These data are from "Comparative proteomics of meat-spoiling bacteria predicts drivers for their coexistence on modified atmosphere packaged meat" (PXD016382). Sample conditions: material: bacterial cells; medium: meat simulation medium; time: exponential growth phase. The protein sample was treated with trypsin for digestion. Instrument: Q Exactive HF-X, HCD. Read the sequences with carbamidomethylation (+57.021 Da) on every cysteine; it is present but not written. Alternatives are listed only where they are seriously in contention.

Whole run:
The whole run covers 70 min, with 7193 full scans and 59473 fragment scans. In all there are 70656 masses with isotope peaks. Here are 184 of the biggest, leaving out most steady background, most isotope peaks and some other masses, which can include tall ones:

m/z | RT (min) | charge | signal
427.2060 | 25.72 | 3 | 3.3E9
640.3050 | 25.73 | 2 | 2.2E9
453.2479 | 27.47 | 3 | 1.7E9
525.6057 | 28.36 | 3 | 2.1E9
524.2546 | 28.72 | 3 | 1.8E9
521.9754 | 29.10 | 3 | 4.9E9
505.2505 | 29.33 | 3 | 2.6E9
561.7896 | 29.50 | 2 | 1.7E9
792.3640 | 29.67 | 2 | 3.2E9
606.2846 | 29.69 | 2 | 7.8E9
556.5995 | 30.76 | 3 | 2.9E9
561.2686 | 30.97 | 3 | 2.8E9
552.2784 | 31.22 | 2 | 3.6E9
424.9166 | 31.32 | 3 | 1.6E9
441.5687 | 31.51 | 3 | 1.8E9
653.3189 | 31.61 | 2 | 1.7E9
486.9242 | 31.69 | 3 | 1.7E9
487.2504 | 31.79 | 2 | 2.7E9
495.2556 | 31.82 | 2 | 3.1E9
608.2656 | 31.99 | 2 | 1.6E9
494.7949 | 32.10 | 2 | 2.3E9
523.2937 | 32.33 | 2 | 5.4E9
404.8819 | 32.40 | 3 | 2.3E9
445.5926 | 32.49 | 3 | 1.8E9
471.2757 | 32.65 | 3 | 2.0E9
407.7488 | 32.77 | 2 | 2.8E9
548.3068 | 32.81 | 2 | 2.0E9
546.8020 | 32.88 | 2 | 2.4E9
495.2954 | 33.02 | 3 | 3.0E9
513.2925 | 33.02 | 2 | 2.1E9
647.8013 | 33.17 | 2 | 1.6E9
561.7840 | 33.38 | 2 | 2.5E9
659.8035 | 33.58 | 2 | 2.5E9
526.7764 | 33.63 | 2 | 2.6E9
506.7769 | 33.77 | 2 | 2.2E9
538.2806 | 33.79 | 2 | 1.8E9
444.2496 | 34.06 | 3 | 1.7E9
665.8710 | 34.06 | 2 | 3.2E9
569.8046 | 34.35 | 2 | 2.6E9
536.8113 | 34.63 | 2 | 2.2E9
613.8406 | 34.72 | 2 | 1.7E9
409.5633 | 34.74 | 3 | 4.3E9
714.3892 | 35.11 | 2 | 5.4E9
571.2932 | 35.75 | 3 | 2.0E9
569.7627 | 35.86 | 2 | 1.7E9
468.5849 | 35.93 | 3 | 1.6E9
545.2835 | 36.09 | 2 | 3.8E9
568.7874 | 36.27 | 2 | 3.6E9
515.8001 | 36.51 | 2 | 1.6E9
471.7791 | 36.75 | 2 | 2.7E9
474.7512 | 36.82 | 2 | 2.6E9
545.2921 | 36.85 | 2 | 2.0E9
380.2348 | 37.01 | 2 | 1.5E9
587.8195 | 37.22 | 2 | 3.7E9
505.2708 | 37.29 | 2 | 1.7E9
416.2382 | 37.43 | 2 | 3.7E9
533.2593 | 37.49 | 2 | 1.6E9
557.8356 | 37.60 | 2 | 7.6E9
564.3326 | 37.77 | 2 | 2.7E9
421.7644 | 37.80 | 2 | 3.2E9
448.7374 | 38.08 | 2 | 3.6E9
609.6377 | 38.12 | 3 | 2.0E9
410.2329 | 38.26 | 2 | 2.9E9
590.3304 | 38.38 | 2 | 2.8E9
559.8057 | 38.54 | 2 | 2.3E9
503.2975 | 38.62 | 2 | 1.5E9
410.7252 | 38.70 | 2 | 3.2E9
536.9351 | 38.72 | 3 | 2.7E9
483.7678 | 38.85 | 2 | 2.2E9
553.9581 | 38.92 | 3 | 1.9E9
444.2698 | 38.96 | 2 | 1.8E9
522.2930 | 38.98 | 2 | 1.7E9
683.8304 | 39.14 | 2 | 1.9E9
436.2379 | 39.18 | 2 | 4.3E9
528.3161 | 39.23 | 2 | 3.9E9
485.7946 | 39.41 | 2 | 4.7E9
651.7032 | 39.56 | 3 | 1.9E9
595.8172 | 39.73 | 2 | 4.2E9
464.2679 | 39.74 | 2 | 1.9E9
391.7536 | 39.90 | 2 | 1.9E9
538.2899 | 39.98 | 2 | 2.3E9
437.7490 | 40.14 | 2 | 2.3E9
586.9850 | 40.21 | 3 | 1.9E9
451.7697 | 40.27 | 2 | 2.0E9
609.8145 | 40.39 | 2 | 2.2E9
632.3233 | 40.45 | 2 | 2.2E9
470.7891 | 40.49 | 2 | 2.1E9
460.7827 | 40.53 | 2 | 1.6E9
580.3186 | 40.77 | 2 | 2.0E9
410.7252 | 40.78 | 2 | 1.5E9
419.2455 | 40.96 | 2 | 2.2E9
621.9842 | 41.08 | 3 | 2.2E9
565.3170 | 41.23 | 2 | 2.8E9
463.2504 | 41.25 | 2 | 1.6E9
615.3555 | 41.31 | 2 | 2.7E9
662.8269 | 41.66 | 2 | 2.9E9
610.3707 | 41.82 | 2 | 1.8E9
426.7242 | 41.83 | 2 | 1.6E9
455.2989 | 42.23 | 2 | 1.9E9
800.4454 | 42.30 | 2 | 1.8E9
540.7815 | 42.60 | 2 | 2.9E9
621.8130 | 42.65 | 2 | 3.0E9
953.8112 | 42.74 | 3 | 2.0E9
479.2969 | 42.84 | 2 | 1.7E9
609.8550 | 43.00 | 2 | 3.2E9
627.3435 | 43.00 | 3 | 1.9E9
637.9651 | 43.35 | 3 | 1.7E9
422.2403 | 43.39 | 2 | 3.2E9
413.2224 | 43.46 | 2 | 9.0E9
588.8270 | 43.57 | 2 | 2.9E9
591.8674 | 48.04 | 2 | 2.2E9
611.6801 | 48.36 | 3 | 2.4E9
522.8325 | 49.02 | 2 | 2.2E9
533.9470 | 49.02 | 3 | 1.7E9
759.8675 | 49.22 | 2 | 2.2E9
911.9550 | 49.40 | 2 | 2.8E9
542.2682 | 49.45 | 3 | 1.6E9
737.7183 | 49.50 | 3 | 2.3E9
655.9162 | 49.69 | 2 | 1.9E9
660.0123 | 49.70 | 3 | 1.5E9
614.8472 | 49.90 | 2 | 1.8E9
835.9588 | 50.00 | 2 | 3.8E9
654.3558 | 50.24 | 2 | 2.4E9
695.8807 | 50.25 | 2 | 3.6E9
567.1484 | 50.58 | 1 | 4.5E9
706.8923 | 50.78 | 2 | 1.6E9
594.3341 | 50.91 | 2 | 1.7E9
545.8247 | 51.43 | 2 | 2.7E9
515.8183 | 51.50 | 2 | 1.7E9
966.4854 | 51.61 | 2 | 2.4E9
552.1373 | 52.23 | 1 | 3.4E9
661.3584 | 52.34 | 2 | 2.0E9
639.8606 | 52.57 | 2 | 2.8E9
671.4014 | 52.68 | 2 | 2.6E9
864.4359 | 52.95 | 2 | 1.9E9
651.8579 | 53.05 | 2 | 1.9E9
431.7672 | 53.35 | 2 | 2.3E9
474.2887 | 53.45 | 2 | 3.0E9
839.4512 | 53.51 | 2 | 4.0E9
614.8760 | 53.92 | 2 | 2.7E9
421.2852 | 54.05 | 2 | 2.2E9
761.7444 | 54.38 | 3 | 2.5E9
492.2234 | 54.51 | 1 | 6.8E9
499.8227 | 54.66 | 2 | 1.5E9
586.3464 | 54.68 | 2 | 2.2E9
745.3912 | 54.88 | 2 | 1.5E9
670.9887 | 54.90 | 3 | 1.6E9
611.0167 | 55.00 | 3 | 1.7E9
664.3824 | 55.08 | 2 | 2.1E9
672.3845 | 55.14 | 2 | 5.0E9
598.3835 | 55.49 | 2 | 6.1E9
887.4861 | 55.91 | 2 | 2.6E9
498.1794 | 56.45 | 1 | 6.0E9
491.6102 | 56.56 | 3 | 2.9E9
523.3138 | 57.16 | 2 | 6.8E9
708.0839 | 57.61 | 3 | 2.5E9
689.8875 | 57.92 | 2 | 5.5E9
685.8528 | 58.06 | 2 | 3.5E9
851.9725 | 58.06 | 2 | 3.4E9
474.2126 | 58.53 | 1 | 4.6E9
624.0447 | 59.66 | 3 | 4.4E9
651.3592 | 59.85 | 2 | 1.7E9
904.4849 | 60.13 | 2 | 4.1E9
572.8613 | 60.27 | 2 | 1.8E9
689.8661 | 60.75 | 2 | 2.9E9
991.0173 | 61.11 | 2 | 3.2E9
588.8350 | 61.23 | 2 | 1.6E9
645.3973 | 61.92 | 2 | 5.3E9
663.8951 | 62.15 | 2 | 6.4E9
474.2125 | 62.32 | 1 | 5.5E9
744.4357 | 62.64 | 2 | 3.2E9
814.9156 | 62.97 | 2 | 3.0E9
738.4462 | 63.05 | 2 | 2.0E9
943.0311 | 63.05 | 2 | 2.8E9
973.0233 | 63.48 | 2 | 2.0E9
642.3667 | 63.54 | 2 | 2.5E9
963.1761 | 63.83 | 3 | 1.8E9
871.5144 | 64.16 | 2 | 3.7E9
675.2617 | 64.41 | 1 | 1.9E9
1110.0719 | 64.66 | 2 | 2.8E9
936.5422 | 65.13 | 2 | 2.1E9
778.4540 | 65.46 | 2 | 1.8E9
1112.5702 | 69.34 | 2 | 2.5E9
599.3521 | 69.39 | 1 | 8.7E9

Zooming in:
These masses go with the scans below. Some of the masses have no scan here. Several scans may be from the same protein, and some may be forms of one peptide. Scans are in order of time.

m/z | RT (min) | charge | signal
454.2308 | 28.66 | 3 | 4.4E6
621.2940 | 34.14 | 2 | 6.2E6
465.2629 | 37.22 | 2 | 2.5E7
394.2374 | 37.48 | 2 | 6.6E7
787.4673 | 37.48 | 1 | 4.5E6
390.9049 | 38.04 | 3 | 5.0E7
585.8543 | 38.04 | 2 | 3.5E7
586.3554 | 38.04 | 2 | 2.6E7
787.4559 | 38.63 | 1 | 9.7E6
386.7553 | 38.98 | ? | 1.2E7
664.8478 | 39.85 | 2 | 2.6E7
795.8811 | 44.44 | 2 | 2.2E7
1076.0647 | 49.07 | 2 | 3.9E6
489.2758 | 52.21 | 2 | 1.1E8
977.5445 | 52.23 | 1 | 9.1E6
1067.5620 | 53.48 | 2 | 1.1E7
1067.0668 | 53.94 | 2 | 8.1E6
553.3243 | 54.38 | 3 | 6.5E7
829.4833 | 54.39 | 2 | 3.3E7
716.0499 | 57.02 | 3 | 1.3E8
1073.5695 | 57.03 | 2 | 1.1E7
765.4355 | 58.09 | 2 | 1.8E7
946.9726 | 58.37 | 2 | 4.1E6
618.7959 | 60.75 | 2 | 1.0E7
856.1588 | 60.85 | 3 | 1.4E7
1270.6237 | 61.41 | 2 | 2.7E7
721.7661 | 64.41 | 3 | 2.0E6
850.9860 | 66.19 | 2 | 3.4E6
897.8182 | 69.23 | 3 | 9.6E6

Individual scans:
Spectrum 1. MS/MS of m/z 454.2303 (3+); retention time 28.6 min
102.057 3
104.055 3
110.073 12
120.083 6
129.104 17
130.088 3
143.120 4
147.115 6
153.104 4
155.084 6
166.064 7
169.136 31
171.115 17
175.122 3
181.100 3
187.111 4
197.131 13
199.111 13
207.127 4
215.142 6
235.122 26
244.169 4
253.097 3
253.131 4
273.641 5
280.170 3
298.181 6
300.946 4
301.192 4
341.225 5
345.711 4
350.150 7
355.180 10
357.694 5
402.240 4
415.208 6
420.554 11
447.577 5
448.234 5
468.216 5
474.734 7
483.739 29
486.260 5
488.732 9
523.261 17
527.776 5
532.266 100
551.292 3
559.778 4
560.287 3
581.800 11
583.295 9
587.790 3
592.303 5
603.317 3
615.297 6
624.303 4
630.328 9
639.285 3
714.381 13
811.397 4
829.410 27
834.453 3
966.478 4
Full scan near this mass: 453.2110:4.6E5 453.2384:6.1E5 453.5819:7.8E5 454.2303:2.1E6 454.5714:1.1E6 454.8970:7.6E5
Annotated peaks:
m/z 102.057: Imm-E
m/z 104.055: Imm-M
m/z 110.073: Imm-H
m/z 129.104: y1-H2O
m/z 130.088: y1-NH3
m/z 147.115: y1
m/z 215.142: a2
m/z 244.169: y2
m/z 301.192: y3
m/z 402.240: y4
m/z 486.260: y9++
m/z 527.776: y10-CH4SO++
m/z 559.778: y10++
m/z 592.303: y11-CH4SO++
m/z 615.297: y11-H2O++
m/z 624.303: y11++
m/z 834.453: y8
Peptide: LEM[+15.9949]HATM[+15.9949]LTGPK (0.80) / LEM[+15.9949]HATM[+15.9949]ITGPK (0.10)
The sequence fits with Ile and with Leu.
Protein: Cell division protein FtsA (ftsA, A0A5F0MCU1)

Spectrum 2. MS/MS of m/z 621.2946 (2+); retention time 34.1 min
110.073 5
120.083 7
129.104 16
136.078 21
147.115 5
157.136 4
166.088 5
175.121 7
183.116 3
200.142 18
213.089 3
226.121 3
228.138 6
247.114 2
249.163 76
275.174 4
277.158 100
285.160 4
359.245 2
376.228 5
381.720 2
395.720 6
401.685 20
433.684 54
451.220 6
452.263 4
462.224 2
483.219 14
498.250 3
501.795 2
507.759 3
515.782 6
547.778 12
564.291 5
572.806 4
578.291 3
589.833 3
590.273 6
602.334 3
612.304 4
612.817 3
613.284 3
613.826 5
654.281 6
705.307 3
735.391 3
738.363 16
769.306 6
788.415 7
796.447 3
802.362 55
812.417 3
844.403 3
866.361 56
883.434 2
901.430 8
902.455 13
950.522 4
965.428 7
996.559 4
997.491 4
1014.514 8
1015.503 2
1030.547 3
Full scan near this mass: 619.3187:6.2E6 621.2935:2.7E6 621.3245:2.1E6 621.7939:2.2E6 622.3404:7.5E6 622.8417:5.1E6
Annotated peaks:
m/z 136.078: Imm-Y
m/z 175.121: y1
m/z 213.089: internal-PD
m/z 249.163: a2
m/z 277.158: b2
m/z 376.228: b3
m/z 401.685: y7-CH4SO++
m/z 433.684: y7++
m/z 451.220: y8-CH4SO++
m/z 483.219: y8++
m/z 654.281: y5
m/z 705.307: y6-CH4SO
m/z 769.306: y6
m/z 802.362: y7-CH4SO
m/z 866.361: y7
m/z 901.430: y8-CH4SO
m/z 965.428: y8
Peptide: LYVPDQM[+15.9949]GM[+15.9949]R (0.99)
Protein: Cell division protein FtsA (ftsA, A0A5F0MCU1)

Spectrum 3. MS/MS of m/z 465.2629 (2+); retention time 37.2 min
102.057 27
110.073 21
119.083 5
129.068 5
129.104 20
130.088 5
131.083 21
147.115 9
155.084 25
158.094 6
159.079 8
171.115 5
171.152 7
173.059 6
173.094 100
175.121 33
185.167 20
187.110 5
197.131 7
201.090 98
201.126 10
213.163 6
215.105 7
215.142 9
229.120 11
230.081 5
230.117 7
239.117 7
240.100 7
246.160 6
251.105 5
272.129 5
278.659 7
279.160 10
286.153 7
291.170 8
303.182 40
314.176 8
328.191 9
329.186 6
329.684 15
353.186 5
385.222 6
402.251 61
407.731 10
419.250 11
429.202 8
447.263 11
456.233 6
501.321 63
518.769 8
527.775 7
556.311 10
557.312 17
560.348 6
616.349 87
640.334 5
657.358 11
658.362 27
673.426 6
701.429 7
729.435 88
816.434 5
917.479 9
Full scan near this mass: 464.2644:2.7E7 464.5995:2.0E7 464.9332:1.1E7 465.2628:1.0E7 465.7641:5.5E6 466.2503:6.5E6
Annotated peaks:
m/z 102.057: Imm-E
m/z 129.068: internal-GA
m/z 158.094: y1-NH3
m/z 173.094: a2
m/z 175.121: y1
m/z 187.110: internal-DV-CO
m/z 201.090: b2
m/z 201.126: internal-LD-CO
m/z 215.105: internal-DV
m/z 229.120: internal-LD
m/z 246.160: y2
m/z 286.153: y3-NH3
m/z 303.182: y3
m/z 314.176: b3
m/z 328.191: internal-LDV
m/z 385.222: y4-NH3
m/z 402.251: y4
m/z 429.202: b4
m/z 501.321: y5
m/z 616.349: y6
m/z 729.435: y7
Peptide: AELDVVGAR (0.99)
Protein: Cell division protein FtsA (ftsA, A0A5F0MCU1)

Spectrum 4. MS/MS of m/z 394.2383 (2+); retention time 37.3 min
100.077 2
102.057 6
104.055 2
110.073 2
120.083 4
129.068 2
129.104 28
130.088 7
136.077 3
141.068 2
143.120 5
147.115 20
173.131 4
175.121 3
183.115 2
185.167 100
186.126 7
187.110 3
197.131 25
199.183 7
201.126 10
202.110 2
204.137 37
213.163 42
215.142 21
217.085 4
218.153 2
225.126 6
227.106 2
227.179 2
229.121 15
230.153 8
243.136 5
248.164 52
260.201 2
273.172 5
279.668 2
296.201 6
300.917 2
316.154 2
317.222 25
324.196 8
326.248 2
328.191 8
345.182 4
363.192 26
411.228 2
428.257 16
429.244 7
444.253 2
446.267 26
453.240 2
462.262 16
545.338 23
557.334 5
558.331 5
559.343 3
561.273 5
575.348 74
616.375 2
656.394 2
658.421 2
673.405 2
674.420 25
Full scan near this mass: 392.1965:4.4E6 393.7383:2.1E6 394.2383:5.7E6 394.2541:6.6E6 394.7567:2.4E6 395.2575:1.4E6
Annotated peaks:
m/z 102.057: a1
m/z 129.104: y1-H2O
m/z 130.088: y1-NH3
m/z 147.115: y1
m/z 186.126: y2-H2O
m/z 187.110: y2-NH3
m/z 204.137: y2
m/z 215.142: a2
m/z 225.126: b2-H2O
m/z 243.136: b2
m/z 273.172: y5++
m/z 317.222: y3
m/z 324.196: b3-H2O
m/z 428.257: y4-H2O
m/z 429.244: y4-NH3
m/z 446.267: y4
m/z 453.240: b4-H2O
m/z 545.338: y5
m/z 658.421: y6
Peptide: ELVEIGK (0.90)

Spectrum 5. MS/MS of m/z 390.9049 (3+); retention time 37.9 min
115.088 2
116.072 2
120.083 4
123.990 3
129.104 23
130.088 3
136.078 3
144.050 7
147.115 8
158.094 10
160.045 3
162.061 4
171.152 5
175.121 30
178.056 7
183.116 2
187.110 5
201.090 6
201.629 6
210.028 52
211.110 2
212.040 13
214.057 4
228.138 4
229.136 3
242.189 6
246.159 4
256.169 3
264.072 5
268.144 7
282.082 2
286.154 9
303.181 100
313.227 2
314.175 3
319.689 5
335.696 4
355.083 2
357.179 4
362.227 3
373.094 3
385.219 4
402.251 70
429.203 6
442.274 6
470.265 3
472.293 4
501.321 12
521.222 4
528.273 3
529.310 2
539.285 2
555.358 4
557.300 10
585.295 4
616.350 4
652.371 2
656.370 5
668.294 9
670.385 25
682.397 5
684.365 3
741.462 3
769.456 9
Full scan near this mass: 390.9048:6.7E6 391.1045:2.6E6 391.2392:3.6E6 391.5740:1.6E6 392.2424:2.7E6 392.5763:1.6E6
Against scan 3, the neutral mass is about 241.18 Da heavier. The peaks in common include scan 3's y1, y2, y3, y4, y5 and y6. Shifted by that mass: that scan's b2 to 442.274 (b4 here), b3 to 555.358 (b5 here), b4 to 670.385 (b6 here).
Annotated peaks:
m/z 158.094: y1-NH3
m/z 175.121: y1
m/z 201.090: internal-AE
m/z 201.629: y4++
m/z 228.138: internal-VGA
m/z 229.136: y2-NH3
m/z 242.189: b2
m/z 246.159: y2
m/z 256.169: internal-VVG
m/z 286.154: y3-NH3
m/z 303.181: y3
m/z 313.227: b3
m/z 314.175: internal-AEL
m/z 335.696: b6++
m/z 402.251: y4
m/z 429.203: internal-AELD
m/z 442.274: b4
m/z 501.321: y5
m/z 529.310: y10++
m/z 555.358: b5
m/z 616.350: y6
m/z 652.371: b6-H2O
m/z 670.385: b6
m/z 741.462: a7
m/z 769.456: b7
Peptide: IKAELDVVGAR (0.99)
Protein: Cell division protein FtsA (ftsA, A0A5F0MCU1)

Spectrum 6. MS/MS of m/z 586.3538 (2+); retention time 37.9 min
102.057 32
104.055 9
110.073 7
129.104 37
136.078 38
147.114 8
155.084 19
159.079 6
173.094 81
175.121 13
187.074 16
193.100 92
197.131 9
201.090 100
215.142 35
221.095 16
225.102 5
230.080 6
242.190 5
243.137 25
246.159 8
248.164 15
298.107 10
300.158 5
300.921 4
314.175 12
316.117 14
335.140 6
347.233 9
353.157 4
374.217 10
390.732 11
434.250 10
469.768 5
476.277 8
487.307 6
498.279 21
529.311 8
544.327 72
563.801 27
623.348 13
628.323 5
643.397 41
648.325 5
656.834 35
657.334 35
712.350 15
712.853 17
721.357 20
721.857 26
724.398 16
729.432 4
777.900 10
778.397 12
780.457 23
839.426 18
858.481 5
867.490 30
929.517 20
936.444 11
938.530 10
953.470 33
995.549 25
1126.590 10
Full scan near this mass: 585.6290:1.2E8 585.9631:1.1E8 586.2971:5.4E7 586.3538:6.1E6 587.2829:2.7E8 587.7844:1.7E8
Annotated peaks:
m/z 102.057: Imm-E
m/z 175.121: y1
m/z 242.190: b2
m/z 246.159: y2
m/z 529.311: y10++
m/z 729.432: y7
m/z 858.481: y8
m/z 929.517: y9
Peptide: IKAELDVVGAR selected as M+1 (0.85)
Protein: Cell division protein FtsA (ftsA, A0A5F0MCU1)

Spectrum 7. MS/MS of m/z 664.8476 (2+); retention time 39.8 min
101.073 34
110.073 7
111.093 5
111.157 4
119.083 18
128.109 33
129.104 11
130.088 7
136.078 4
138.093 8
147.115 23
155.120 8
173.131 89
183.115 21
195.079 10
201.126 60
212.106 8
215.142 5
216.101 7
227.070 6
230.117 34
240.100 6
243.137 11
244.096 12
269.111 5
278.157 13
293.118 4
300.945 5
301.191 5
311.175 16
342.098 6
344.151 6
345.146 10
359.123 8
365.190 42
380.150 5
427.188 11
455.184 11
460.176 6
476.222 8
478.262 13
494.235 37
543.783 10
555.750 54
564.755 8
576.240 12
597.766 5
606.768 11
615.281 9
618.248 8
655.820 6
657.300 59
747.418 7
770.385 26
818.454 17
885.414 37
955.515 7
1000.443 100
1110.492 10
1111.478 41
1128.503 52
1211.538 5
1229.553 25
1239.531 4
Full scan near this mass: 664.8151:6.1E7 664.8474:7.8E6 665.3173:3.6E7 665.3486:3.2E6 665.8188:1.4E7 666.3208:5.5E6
Annotated peaks:
m/z 110.073: Imm-H
m/z 129.104: y1-H2O
m/z 130.088: y1-NH3
m/z 147.115: y1
m/z 215.142: a2
m/z 243.137: b2
m/z 301.191: y3
m/z 478.262: y9++
m/z 543.783: y10++
m/z 747.418: y7
m/z 818.454: y8
m/z 955.515: y9
Peptide: LEMHATMLTGPK (0.80) / LEMHATMITGPK (0.10)
The sequence fits with Ile and with Leu.
Protein: Cell division protein FtsA (ftsA, A0A5F0MCU1)

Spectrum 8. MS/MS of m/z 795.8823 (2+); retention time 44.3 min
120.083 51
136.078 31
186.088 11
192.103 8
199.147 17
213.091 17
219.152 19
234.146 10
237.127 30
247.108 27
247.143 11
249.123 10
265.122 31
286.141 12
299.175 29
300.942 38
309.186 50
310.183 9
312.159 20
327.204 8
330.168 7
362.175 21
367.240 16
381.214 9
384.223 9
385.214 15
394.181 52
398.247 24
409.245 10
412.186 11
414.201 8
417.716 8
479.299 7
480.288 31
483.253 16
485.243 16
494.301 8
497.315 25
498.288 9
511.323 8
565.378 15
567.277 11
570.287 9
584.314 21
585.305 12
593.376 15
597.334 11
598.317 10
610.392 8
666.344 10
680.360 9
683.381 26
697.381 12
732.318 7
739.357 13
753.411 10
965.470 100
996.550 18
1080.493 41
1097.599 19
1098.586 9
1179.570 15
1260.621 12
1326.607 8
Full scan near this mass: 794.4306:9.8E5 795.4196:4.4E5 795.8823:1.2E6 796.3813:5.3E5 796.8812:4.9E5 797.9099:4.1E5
Annotated peaks:
m/z 120.083: Imm-F
m/z 136.078: Imm-Y
m/z 234.146: y2
m/z 237.127: a2
m/z 247.108: b2-H2O
m/z 265.122: b2
m/z 312.159: internal-VDP
m/z 362.175: internal-FVD
m/z 394.181: b3-H2O
m/z 412.186: b3
m/z 739.357: y7
m/z 965.470: y9
m/z 1080.493: y10
m/z 1179.570: y11
m/z 1326.607: y12
Peptide: YTFVDPEGGEYVSK (0.90)
Protein: Cell division protein FtsA (ftsA, A0A5F0MCU1)

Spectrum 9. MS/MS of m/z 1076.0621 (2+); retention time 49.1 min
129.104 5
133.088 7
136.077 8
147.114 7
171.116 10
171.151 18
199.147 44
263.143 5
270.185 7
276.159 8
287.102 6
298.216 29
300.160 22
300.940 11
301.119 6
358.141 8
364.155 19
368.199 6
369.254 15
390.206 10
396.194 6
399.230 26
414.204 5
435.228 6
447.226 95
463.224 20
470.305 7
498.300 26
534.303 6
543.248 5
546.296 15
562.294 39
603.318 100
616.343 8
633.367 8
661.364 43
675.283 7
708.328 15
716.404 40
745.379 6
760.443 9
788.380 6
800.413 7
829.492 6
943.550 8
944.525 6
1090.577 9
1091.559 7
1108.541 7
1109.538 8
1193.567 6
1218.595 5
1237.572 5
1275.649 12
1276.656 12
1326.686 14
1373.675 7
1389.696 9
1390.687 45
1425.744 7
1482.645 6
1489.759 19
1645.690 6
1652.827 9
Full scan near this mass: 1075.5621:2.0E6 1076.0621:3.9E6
Annotated peaks:
m/z 129.104: y1-H2O
m/z 136.077: Imm-Y
m/z 147.114: y1
m/z 171.116: internal-VA
m/z 171.151: a2
m/z 199.147: b2
m/z 263.143: internal-YV
m/z 270.185: internal-VVA
m/z 276.159: y2
m/z 298.216: b3
m/z 300.160: internal-VAE
m/z 301.119: internal-N[+0.9840]GQ
m/z 364.155: internal-AEY
m/z 369.254: b4
m/z 390.206: y3
m/z 399.230: internal-VVAE
m/z 447.226: y4
m/z 463.224: internal-VAEY
m/z 470.305: a5
m/z 498.300: b5
m/z 546.296: y5
m/z 603.318: y6
m/z 633.367: a6
m/z 661.364: b6
m/z 716.404: y7
m/z 745.379: y14++
m/z 760.443: b7
m/z 829.492: y8
m/z 1090.577: y10
m/z 1275.649: y12
m/z 1276.656: y12 isotope
m/z 1326.686: y13-CH4SO
m/z 1390.687: y13
m/z 1425.744: y14-CH4SO
m/z 1489.759: y14
m/z 1652.827: y15
Peptide: VVVAEYVN[+0.9840]GQM[+15.9949]NIIGVGNEK selected as M+1 (0.60) / VVVAEYVNGQM[+15.9949]N[+0.9840]IIGVGNEK selected as M+1 (0.25)
Protein: Cell division protein FtsA (ftsA, A0A5F0MCU1)

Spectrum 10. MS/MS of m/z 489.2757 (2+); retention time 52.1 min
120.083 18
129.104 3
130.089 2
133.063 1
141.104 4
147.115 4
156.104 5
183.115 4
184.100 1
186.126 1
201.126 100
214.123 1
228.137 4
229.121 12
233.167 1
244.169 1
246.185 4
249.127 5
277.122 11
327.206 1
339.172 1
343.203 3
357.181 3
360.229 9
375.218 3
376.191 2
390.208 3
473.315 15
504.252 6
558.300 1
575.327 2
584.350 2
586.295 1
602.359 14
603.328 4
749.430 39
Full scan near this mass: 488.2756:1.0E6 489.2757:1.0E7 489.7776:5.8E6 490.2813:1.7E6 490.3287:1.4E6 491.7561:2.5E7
Annotated peaks:
m/z 120.083: Imm-F
m/z 129.104: y1-H2O
m/z 130.089: y1-NH3
m/z 147.115: y1
m/z 186.126: internal-NV-CO
m/z 201.126: a2
m/z 214.123: internal-NV
m/z 228.137: internal-IN
m/z 229.121: b2
m/z 246.185: y2
m/z 249.127: internal-FE-CO
m/z 277.122: internal-FE
m/z 327.206: internal-INV
m/z 339.172: internal-EIN-H2O
m/z 343.203: y3-NH3
m/z 357.181: internal-EIN
m/z 360.229: y3
m/z 375.218: y6++
m/z 376.191: b3
m/z 390.208: internal-IFE
m/z 473.315: y4
m/z 504.252: internal-FEIN
m/z 584.350: y5-H2O
m/z 602.359: y5
m/z 749.430: y6
Peptide: DIFEINVK (0.99)
Protein: Cell division protein FtsA (ftsA, A0A5F0MCU1)

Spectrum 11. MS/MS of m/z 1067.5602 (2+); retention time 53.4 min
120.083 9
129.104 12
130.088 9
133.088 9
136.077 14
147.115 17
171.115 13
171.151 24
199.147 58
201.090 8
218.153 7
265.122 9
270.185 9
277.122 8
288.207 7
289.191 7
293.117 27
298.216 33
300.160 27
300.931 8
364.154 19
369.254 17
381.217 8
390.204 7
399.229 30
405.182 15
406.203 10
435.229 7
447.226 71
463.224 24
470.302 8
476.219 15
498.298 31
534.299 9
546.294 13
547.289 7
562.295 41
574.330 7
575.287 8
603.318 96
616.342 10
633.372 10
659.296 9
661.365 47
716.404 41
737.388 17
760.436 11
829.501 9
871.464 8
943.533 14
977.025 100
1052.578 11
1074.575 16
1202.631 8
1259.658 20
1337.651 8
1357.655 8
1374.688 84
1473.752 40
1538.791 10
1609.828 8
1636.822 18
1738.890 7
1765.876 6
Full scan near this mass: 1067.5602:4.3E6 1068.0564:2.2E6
Annotated peaks:
m/z 129.104: y1-H2O
m/z 130.088: y1-NH3
m/z 136.077: Imm-Y
m/z 147.115: y1
m/z 171.115: internal-VA
m/z 171.151: a2
m/z 199.147: b2
m/z 201.090: internal-AE
m/z 265.122: internal-EY-CO
m/z 270.185: internal-VVA
m/z 293.117: internal-EY
m/z 298.216: b3
m/z 300.160: internal-VAE
m/z 364.154: internal-AEY
m/z 369.254: b4
m/z 390.204: y3
m/z 399.229: internal-VVAE
m/z 447.226: y4
m/z 463.224: internal-VAEY
m/z 470.302: a5
m/z 498.298: b5
m/z 546.294: y5
m/z 603.318: y6
m/z 633.372: a6
m/z 661.365: b6
m/z 716.404: y7
m/z 737.388: y14++
m/z 760.436: b7
m/z 943.533: y9
m/z 1074.575: y10
m/z 1202.631: y11
m/z 1259.658: y12
m/z 1357.655: y13-NH3
m/z 1374.688: y13
m/z 1473.752: y14
m/z 1636.822: y15
m/z 1765.876: y16
Peptide: VVVAEYVN[+0.9840]GQMNIIGVGNEK (0.99)
Protein: Cell division protein FtsA (ftsA, A0A5F0MCU1)

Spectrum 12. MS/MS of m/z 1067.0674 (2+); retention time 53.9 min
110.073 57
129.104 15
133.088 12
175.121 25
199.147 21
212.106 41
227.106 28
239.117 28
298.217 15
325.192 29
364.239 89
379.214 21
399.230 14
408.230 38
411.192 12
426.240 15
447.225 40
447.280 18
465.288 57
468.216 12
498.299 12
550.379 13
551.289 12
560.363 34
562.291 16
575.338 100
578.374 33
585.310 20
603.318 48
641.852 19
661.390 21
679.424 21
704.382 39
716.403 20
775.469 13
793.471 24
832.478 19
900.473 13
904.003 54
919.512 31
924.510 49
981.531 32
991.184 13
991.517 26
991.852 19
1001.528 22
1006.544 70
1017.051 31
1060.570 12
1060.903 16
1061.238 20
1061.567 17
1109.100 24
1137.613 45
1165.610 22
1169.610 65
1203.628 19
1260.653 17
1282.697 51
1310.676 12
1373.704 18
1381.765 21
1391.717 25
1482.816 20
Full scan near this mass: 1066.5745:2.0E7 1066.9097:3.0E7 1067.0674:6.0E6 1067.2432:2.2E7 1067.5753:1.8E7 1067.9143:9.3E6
Relative to scan 11, this peptide measures about 0.99 Da lighter. Shared peaks include scan 11's b2, b3, b5, y4, y6 and y7. Shifted by that mass: that scan's y13 to 1373.704.
Annotated peaks:
m/z 129.104: y1-H2O
m/z 199.147: b2
m/z 298.217: b3
m/z 447.225: y4
m/z 498.299: b5
m/z 585.310: y6-H2O
m/z 603.318: y6
m/z 716.403: y7
m/z 1373.704: y13
Peptide: VVVAEYVNGQMNIIGVGNEK (0.90)
Protein: Cell division protein FtsA (ftsA, A0A5F0MCU1)
Likely co-fragmented peptide: ILHTLTNMGPSPEPNLTVLYSSKEPVGFR, 3+, precursor 1066.58. Ions: y1 175.121, b3 364.239, y3 379.214, b4 465.288, y5 575.338, b5 578.374, b6 679.424, y6 704.382, b7 793.471, y7 832.478, y8 919.512, b8 924.510, b9 981.531, y9 1006.544, y10 1169.610, y11 1282.697, y12 1381.765, b13 1391.717, y13 1482.816

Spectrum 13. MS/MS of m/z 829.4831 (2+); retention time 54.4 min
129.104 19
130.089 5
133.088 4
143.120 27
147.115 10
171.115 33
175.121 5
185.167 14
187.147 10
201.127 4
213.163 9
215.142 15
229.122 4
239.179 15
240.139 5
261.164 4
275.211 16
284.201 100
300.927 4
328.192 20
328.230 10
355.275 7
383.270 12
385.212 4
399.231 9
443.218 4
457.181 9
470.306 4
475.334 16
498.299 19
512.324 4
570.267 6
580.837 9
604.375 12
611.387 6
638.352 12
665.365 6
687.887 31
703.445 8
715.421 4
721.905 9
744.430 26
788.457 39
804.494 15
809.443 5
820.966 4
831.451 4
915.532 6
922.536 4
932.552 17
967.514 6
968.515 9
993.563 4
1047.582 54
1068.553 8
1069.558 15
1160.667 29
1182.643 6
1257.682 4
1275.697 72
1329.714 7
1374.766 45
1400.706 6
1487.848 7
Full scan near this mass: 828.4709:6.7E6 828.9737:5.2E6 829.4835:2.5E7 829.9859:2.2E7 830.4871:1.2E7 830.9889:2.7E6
Annotated peaks:
m/z 129.104: y1-H2O
m/z 130.089: y1-NH3
m/z 143.120: a2
m/z 147.115: y1
m/z 171.115: b2
m/z 185.167: internal-IV-CO
m/z 201.127: internal-TV
m/z 213.163: internal-IV
m/z 229.122: internal-DI
m/z 275.211: y2
m/z 284.201: b3
m/z 328.192: internal-IVD
m/z 355.275: a4
m/z 383.270: b4
m/z 443.218: internal-VDID
m/z 470.306: a5
m/z 475.334: y4
m/z 498.299: b5
m/z 580.837: y10++
m/z 604.375: y5
m/z 611.387: b6
m/z 638.352: y11++
m/z 687.887: y12++
m/z 703.445: y6
m/z 744.430: y13++
m/z 804.494: y7
m/z 820.966: prec-NH3++
m/z 915.532: y8-NH3
m/z 932.552: y8
m/z 1047.582: y9
m/z 1160.667: y10
m/z 1257.682: y11-H2O
m/z 1275.697: y11
m/z 1374.766: y12
m/z 1487.848: y13
Peptide: GIIVDIDQTVESIKK (0.99)
Protein: Cell division protein FtsA (ftsA, A0A5F0MCU1)
Likely co-fragmented peptide: TIIFITHDLNEALR, 2+, precursor 828.47. Ions: y1 175.121, b2 215.142, b3 328.230, y6 715.421, y8 967.514, y9 1068.553

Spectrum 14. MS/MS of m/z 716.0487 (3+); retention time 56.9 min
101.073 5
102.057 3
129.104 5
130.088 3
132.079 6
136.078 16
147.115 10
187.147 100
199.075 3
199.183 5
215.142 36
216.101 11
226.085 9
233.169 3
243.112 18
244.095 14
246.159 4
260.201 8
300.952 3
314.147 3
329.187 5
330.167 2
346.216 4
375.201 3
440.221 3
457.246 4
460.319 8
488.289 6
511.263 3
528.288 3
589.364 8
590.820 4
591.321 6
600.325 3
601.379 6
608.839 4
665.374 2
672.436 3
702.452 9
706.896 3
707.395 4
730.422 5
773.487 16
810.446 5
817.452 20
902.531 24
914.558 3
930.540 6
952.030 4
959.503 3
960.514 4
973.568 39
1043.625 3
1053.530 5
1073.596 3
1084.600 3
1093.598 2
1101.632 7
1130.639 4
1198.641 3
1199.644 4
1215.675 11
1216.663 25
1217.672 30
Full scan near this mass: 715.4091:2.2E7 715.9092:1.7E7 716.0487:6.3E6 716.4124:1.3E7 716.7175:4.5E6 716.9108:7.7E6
Annotated peaks:
m/z 101.073: Imm-Q
m/z 102.057: Imm-E
m/z 136.078: Imm-Y
m/z 216.101: a2
m/z 226.085: b2-H2O
m/z 244.095: b2
m/z 246.159: y2
m/z 375.201: y3
m/z 440.221: b4
m/z 488.289: y4
m/z 601.379: y5
m/z 730.422: y6
m/z 817.452: y7
m/z 930.540: y8
m/z 952.030: y16++
m/z 1053.530: b9
m/z 1093.598: y9
Peptide: NEPVKIDEQYLSEIIEAR (0.98)
Protein: Cell division protein FtsA (ftsA, A0A5F0MCU1)
Likely co-fragmented peptide: TLNQAEALESILK, 2+, precursor 715.41. Ions: y1 147.115, b2 215.142, y2 260.201, b3 329.187, b4 457.246, y4 460.319, b5 528.288, y5 589.364, y6 702.452, y7 773.487, y8 902.531, y9 973.568, y10 1101.632, y11 1215.675

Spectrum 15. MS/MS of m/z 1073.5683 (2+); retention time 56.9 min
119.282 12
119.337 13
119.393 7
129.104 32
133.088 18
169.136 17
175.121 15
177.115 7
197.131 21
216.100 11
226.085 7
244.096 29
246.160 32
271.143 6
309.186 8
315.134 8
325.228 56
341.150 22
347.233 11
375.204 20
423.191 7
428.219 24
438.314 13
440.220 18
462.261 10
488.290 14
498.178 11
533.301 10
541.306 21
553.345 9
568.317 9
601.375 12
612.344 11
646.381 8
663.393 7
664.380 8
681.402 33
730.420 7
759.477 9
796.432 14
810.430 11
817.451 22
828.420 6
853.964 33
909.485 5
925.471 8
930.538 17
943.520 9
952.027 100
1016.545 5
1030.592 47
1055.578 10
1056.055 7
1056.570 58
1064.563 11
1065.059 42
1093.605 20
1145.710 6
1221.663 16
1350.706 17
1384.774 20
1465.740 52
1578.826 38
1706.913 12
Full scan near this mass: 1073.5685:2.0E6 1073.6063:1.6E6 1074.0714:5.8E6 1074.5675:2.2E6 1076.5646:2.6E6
Same neutral mass as scan 14, in a different charge state and at about the same time. The peaks in common include that scan's y3, y4, y5, y6, y7, y8, y9 and y16++.
Annotated peaks:
m/z 169.136: internal-PV-CO
m/z 175.121: y1
m/z 197.131: internal-PV
m/z 216.100: a2
m/z 226.085: b2-H2O
m/z 244.096: b2
m/z 246.160: y2
m/z 325.228: internal-PVK
m/z 341.150: b3
m/z 375.204: y3
m/z 423.191: b4-NH3
m/z 438.314: internal-PVKI
m/z 440.220: b4
m/z 488.290: y4
m/z 553.345: internal-PVKID
m/z 568.317: b5
m/z 601.375: y5
m/z 663.393: b6-H2O
m/z 664.380: b6-NH3
m/z 681.402: b6
m/z 730.420: y6
m/z 796.432: b7
m/z 817.451: y7
m/z 853.964: y14++
m/z 925.471: b8
m/z 930.538: y8
m/z 943.520: y16-NH3++
m/z 952.027: y16++
m/z 1016.545: y17++
m/z 1064.563: prec-H2O++
m/z 1065.059: prec-NH3++
m/z 1093.605: y9
m/z 1221.663: y10
m/z 1350.706: y11
m/z 1465.740: y12
m/z 1578.826: y13
m/z 1706.913: y14
Peptide: NEPVKIDEQYLSEIIEAR (0.99)
Protein: Cell division protein FtsA (ftsA, A0A5F0MCU1)

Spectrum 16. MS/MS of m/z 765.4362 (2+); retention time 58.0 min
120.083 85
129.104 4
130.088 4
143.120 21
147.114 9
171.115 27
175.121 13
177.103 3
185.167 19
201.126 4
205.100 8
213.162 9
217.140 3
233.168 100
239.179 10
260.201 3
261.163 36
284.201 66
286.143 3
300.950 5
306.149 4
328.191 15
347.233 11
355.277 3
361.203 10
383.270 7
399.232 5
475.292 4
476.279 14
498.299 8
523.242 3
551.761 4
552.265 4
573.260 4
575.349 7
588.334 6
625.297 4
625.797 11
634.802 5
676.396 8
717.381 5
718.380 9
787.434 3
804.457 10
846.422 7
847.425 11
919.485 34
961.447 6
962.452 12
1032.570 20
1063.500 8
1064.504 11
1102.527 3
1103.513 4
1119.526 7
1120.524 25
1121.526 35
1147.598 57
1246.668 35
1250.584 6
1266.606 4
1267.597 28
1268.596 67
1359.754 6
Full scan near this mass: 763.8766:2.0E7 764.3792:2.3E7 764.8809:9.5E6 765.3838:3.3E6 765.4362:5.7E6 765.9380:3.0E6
Compared with scan 13, this peptide measures about 128.09 Da lighter. Recurring here: that scan's b2, b3, b4, b5 and y1. Moved by the same mass: scan 13's y4 to 347.233 (y3 here), y5 to 476.279 (y4 here), y6 to 575.349 (y5 here), y7 to 676.396 (y6 here), y8 to 804.457 (y7 here).
Annotated peaks:
m/z 129.104: y1-H2O
m/z 130.088: y1-NH3
m/z 143.120: a2
m/z 147.114: y1
m/z 171.115: b2
m/z 260.201: y2
m/z 284.201: b3
m/z 328.191: internal-IVD
m/z 347.233: y3
m/z 355.277: a4
m/z 383.270: b4
m/z 476.279: y4
m/z 498.299: b5
m/z 575.349: y5
m/z 676.396: y6
m/z 787.434: y7-NH3
m/z 804.457: y7
m/z 919.485: y8
m/z 1032.570: y9
m/z 1147.598: y10
m/z 1246.668: y11
m/z 1359.754: y12
Peptide: GIIVDIDQTVESIK (0.99)
Protein: Cell division protein FtsA (ftsA, A0A5F0MCU1)
Likely co-fragmented peptide: FIFGTDEENLWR, 2+, precursor 763.88. Ions: y1 175.121, b2 261.163, y2 361.203, y4 588.334, y5 717.381, y6 846.422, y7 961.447, y9 1119.526

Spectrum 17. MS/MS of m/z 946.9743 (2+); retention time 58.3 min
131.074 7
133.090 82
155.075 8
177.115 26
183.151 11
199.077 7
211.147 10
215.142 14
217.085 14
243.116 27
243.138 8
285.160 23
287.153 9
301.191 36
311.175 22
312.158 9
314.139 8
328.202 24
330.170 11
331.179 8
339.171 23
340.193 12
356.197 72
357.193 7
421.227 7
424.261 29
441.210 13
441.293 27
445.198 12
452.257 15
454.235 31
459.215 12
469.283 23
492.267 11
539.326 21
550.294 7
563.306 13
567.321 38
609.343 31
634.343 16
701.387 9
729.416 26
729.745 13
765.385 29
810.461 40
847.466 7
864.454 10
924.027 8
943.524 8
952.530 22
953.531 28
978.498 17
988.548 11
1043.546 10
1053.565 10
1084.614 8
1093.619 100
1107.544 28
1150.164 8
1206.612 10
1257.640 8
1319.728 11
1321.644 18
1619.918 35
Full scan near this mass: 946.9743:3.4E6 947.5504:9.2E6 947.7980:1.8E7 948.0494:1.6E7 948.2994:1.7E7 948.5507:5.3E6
Annotated peaks:
m/z 215.142: a2
m/z 243.138: b2
m/z 312.158: b3-H2O
m/z 330.170: b3
m/z 421.227: y3
m/z 459.215: b4
m/z 492.267: y4
m/z 563.306: y5
m/z 634.343: y6
m/z 701.387: y7-CH4SO
m/z 765.385: y7
m/z 864.454: y8
m/z 978.498: y9
m/z 1043.546: y10-CH4SO
m/z 1107.544: y10
m/z 1206.612: y11
m/z 1257.640: y12-CH4SO
m/z 1321.644: y12
Peptide: EISELDVENVMAAAM[+15.9949]VR (0.99)
Protein: Cell division protein FtsA (ftsA, A0A5F0MCU1)

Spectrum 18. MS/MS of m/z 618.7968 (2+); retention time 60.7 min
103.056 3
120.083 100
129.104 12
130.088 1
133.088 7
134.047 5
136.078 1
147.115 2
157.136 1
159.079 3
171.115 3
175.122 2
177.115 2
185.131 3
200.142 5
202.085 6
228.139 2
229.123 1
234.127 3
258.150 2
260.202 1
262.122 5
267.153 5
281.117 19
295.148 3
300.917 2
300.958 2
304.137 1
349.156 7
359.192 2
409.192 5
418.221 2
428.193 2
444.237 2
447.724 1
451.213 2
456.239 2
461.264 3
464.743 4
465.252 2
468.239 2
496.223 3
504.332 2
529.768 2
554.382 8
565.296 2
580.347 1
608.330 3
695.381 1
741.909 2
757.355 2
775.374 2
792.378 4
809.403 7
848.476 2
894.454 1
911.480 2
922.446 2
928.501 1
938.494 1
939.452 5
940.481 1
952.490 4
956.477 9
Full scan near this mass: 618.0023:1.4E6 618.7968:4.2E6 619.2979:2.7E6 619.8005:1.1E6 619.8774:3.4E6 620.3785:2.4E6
Annotated peaks:
m/z 120.083: Imm-F
m/z 134.047: y1
m/z 200.142: b2
m/z 202.085: internal-SN
m/z 234.127: internal-NF-CO
m/z 262.122: internal-NF
m/z 267.153: internal-FF-CO
m/z 281.117: y2
m/z 295.148: internal-FF
m/z 349.156: internal-FSN
m/z 409.192: internal-NFF
m/z 496.223: internal-NFFS
m/z 608.330: b5
m/z 792.378: b7-NH3
m/z 809.403: b7
m/z 939.452: b8-NH3
m/z 956.477: b8
Peptide: AKNFFSNFFD (0.80)
Protein: Cell division protein FtsA (ftsA, A0A5F0MCU1), if the peptide is right

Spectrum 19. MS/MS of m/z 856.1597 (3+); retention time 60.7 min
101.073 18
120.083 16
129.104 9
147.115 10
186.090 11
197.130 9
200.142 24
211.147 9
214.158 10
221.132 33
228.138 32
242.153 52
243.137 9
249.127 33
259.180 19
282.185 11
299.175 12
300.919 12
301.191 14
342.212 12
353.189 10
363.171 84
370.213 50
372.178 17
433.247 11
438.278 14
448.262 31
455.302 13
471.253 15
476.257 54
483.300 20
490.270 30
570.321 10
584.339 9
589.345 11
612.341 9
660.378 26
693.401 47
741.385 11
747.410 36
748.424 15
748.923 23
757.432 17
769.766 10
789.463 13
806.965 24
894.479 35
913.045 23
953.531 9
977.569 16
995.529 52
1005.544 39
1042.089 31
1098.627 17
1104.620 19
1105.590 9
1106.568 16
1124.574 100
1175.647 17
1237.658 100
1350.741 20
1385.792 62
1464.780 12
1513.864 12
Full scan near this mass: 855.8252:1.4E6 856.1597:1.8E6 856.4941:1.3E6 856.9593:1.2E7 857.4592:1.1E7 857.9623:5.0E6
Annotated peaks:
m/z 101.073: a2
m/z 214.158: a3
m/z 228.138: internal-AVG
m/z 242.153: b3
m/z 282.185: internal-PLA
m/z 299.175: internal-GLQ
m/z 353.189: b4-NH3
m/z 370.213: b4
m/z 438.278: internal-VQPL
m/z 455.302: a5
m/z 471.253: internal-EEIV
m/z 483.300: b5
m/z 612.341: b6
m/z 693.401: y14++
m/z 741.385: b7
m/z 748.424: y15-H2O++
m/z 748.923: y15-NH3++
m/z 757.432: y15++
m/z 806.965: y16++
m/z 913.045: y18++
m/z 977.569: y19++
m/z 1005.544: y10
m/z 1042.089: y20++
m/z 1098.627: y21++
m/z 1104.620: y11
m/z 1175.647: y12
m/z 1385.792: y14
m/z 1513.864: y15
Peptide: AGLQIEEIVVQPLAVGSTALSKGER selected as M+1 (0.90)
Protein: Cell division protein FtsA (ftsA, A0A5F0MCU1)

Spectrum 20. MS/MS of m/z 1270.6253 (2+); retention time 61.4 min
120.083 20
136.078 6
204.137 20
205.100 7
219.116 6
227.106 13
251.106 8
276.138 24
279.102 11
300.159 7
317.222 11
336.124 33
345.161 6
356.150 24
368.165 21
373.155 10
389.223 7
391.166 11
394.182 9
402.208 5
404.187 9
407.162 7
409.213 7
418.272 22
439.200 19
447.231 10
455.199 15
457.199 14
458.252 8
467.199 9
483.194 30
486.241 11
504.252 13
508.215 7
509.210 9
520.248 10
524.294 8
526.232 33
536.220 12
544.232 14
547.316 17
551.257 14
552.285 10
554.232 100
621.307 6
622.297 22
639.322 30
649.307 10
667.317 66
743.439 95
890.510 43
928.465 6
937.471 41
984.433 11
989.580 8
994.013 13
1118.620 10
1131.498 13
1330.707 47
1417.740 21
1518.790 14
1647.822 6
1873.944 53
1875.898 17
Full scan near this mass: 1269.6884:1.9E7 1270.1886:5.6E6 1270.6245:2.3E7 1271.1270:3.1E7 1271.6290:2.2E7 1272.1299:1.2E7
Annotated peaks:
m/z 120.083: Imm-F
m/z 136.078: Imm-Y
m/z 204.137: y2
m/z 205.100: internal-GF
m/z 219.116: internal-FA
m/z 227.106: internal-PE
m/z 251.106: a2
m/z 276.138: internal-GFA
m/z 279.102: b2
m/z 317.222: y3
m/z 336.124: b3
m/z 356.150: internal-PEE
m/z 368.165: internal-YGF
m/z 389.223: internal-GFAL
m/z 418.272: y4
m/z 455.199: a4
m/z 457.199: internal-PEET
m/z 483.194: b4
m/z 536.220: b5-H2O
m/z 544.232: internal-PEETS
m/z 547.316: y5
m/z 554.232: b5
m/z 639.322: a6
m/z 649.307: b6-H2O
m/z 667.317: b6
m/z 743.439: y7
m/z 890.510: y8
m/z 928.465: y17-H2O++
m/z 937.471: y17++
m/z 989.580: y9
m/z 994.013: y18++
m/z 1118.620: y10
m/z 1330.707: y12
m/z 1417.740: y13
m/z 1518.790: y14
m/z 1647.822: y15
m/z 1873.944: y17
Peptide: DYGFALPEETSPDEVFPVETIGK (0.99)
Protein: Cell division protein FtsA (ftsA, A0A5F0MCU1)

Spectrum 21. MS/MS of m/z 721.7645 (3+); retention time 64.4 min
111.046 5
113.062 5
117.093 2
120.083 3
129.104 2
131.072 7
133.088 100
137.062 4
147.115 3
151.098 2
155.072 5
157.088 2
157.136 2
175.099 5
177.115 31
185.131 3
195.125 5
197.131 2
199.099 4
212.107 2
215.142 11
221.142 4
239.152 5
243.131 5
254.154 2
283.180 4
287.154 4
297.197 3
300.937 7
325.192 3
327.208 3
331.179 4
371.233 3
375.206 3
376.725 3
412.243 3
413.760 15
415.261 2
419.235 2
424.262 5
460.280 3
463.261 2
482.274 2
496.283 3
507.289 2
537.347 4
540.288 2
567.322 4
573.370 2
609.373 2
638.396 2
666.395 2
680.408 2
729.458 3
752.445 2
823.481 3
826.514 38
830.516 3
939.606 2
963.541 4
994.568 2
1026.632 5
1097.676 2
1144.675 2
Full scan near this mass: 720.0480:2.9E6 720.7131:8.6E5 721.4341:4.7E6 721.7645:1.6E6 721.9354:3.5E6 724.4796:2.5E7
Annotated peaks:
m/z 129.104: y1-H2O
m/z 147.115: y1
m/z 212.107: internal-PGG
m/z 215.142: a2
m/z 254.154: internal-PGV
m/z 325.192: internal-LPGG
m/z 327.208: internal-GGIV
m/z 371.233: internal-VLTG
m/z 413.760: y8++
m/z 424.262: internal-PGGIV
m/z 460.280: y4
m/z 496.283: internal-PGVIE
m/z 537.347: internal-PGGIVL
m/z 567.322: b6
m/z 573.370: y5
m/z 609.373: internal-PGVIEL
m/z 638.396: a7
m/z 666.395: b7
m/z 729.458: y7
m/z 826.514: y8
m/z 939.606: y9
m/z 994.568: b11
m/z 1026.632: y10
m/z 1097.676: y11
Peptide: ELPGGIVLTGGAASLPGVIELAK selected as M+1 (0.99)
Protein: Cell division protein FtsA (ftsA, A0A5F0MCU1)

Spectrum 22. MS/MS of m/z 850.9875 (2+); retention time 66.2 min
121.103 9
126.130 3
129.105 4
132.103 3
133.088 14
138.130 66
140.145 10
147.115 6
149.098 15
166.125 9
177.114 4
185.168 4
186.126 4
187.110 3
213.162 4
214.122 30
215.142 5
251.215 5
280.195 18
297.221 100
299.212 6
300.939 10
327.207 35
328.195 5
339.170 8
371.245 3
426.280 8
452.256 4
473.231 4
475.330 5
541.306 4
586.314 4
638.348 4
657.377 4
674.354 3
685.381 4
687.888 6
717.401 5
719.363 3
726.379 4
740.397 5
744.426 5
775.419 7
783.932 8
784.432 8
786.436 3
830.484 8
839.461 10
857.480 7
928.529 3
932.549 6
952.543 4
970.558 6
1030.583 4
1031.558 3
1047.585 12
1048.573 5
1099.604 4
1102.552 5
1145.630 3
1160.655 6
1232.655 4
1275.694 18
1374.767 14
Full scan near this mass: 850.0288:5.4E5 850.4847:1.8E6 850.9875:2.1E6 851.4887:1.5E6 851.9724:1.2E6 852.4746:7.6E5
Against scan 13, the neutral mass is about 43.01 Da heavier. Recurring here: scan 13's y8, y9, y10, y11, y11++, y12, y12++ and y13++. Moved by the same mass: that scan's b2 to 214.122, b3 to 327.207, b4 to 426.280, b5 to 541.306.
Annotated peaks:
m/z 129.105: y1-H2O
m/z 147.115: y1
m/z 186.126: a2
m/z 214.122: b2
m/z 299.212: a3
m/z 327.207: b3
m/z 426.280: b4
m/z 475.330: y4
m/z 541.306: b5
m/z 638.348: y11++
m/z 687.888: y12++
m/z 744.426: y13++
m/z 932.549: y8
m/z 1047.585: y9
m/z 1160.655: y10
m/z 1275.694: y11
m/z 1374.767: y12
Peptide: [+43.0058]-GIIVDIDQTVESIKK (0.85)
Protein: Cell division protein FtsA (ftsA, A0A5F0MCU1)

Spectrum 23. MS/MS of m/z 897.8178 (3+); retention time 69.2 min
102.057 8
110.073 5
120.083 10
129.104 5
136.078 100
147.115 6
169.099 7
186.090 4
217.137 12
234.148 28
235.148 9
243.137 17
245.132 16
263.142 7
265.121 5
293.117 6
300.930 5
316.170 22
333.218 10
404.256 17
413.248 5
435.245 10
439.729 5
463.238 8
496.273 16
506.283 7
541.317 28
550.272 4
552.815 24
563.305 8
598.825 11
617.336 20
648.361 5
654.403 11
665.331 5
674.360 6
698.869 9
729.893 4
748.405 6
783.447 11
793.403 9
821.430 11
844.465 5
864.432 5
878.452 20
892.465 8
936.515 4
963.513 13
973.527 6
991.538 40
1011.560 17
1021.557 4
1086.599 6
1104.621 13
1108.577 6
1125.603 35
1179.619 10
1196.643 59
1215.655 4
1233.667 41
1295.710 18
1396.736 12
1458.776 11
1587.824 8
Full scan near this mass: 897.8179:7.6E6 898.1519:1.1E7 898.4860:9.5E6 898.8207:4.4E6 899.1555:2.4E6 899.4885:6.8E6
Annotated peaks:
m/z 102.057: Imm-E
m/z 110.073: Imm-H
m/z 120.083: Imm-F
m/z 129.104: y1-H2O
m/z 136.078: Imm-Y
m/z 147.115: y1
m/z 186.090: internal-AN
m/z 217.137: a2
m/z 234.148: y2
m/z 235.148: internal-YV-CO
m/z 243.137: internal-IE
m/z 245.132: b2
m/z 263.142: internal-YV
m/z 265.121: internal-EY-CO
m/z 293.117: internal-EY
m/z 316.170: b3
m/z 333.218: y3
m/z 404.256: y4
m/z 413.248: internal-GLIE
m/z 435.245: a4
m/z 463.238: b4
m/z 506.283: y9++
m/z 541.317: y5
m/z 550.272: b5
m/z 563.305: y10++
m/z 598.825: y11++
m/z 648.361: y12++
m/z 654.403: y6
m/z 729.893: y13++
m/z 783.447: y7
m/z 821.430: b8
m/z 878.452: b9
m/z 973.527: b10-H2O
m/z 991.538: b10
m/z 1011.560: y9
m/z 1104.621: b11
m/z 1108.577: y10-NH3
m/z 1125.603: y10
m/z 1179.619: y11-NH3
m/z 1196.643: y11
m/z 1215.655: b12-H2O
m/z 1233.667: b12
m/z 1295.710: y12
m/z 1396.736: b13
m/z 1458.776: y13
m/z 1587.824: y14
Peptide: PFAFSTGIGLIEYVANLDEIHAVSK (0.55) / FPAFSTGIGLIEYVANLDEIHAVSK (0.15)
The peaks leave doubt about the order of one residue pair.

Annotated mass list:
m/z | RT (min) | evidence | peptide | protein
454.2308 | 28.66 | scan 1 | LEM[+15.9949]HATM[+15.9949]LTGPK (I or L uncertain) | ftsA
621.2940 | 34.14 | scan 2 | LYVPDQM[+15.9949]GM[+15.9949]R | ftsA
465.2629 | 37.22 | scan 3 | AELDVVGAR | ftsA
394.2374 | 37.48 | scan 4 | ELVEIGK | -
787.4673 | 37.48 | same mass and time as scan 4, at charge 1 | ELVEIGK | -
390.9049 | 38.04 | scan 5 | IKAELDVVGAR | ftsA
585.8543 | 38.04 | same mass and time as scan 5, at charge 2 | IKAELDVVGAR | ftsA
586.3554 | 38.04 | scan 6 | IKAELDVVGAR selected as M+1 | ftsA
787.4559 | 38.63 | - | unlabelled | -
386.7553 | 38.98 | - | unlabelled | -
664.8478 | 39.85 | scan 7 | LEMHATMLTGPK (I or L uncertain) | ftsA
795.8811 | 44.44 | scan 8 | YTFVDPEGGEYVSK | ftsA
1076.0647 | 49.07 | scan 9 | VVVAEYVN[+0.9840]GQM[+15.9949]NIIGVGNEK selected as M+1 (uncertain) | ftsA
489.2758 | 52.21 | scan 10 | DIFEINVK | ftsA
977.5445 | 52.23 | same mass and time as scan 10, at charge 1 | DIFEINVK | ftsA
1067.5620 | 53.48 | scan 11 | VVVAEYVN[+0.9840]GQMNIIGVGNEK | ftsA
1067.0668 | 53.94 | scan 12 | VVVAEYVNGQMNIIGVGNEK | ftsA
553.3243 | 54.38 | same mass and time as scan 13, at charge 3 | GIIVDIDQTVESIKK | ftsA
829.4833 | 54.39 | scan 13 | GIIVDIDQTVESIKK | ftsA
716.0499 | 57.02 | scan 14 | NEPVKIDEQYLSEIIEAR | ftsA
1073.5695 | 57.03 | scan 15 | NEPVKIDEQYLSEIIEAR | ftsA
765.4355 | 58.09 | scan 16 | GIIVDIDQTVESIK | ftsA
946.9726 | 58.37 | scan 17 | EISELDVENVMAAAM[+15.9949]VR | ftsA
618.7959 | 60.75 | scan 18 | AKNFFSNFFD (uncertain) | ftsA, if the peptide is right
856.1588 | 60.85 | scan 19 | AGLQIEEIVVQPLAVGSTALSKGER selected as M+1 | ftsA
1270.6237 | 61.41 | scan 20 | DYGFALPEETSPDEVFPVETIGK | ftsA
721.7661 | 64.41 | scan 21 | ELPGGIVLTGGAASLPGVIELAK selected as M+1 | ftsA
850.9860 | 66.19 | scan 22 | [+43.0058]-GIIVDIDQTVESIKK | ftsA
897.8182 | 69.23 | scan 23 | PFAFSTGIGLIEYVANLDEIHAVSK (uncertain) | -

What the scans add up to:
- Scans 1, 2, 3, 5, 6, 7, 8, 9, 10, 11, 12, 13, 14, 15, 16, 17, 19, 20, 21 and 22: 14 peptides of Cell division protein FtsA (ftsA, A0A5F0MCU1). These scans cover residues 19-38, 45-59, 101-117, 152-163, 176-200, 226-239, 258-298 and 306-357 of its 436 residues. Scan 18 may belong here too.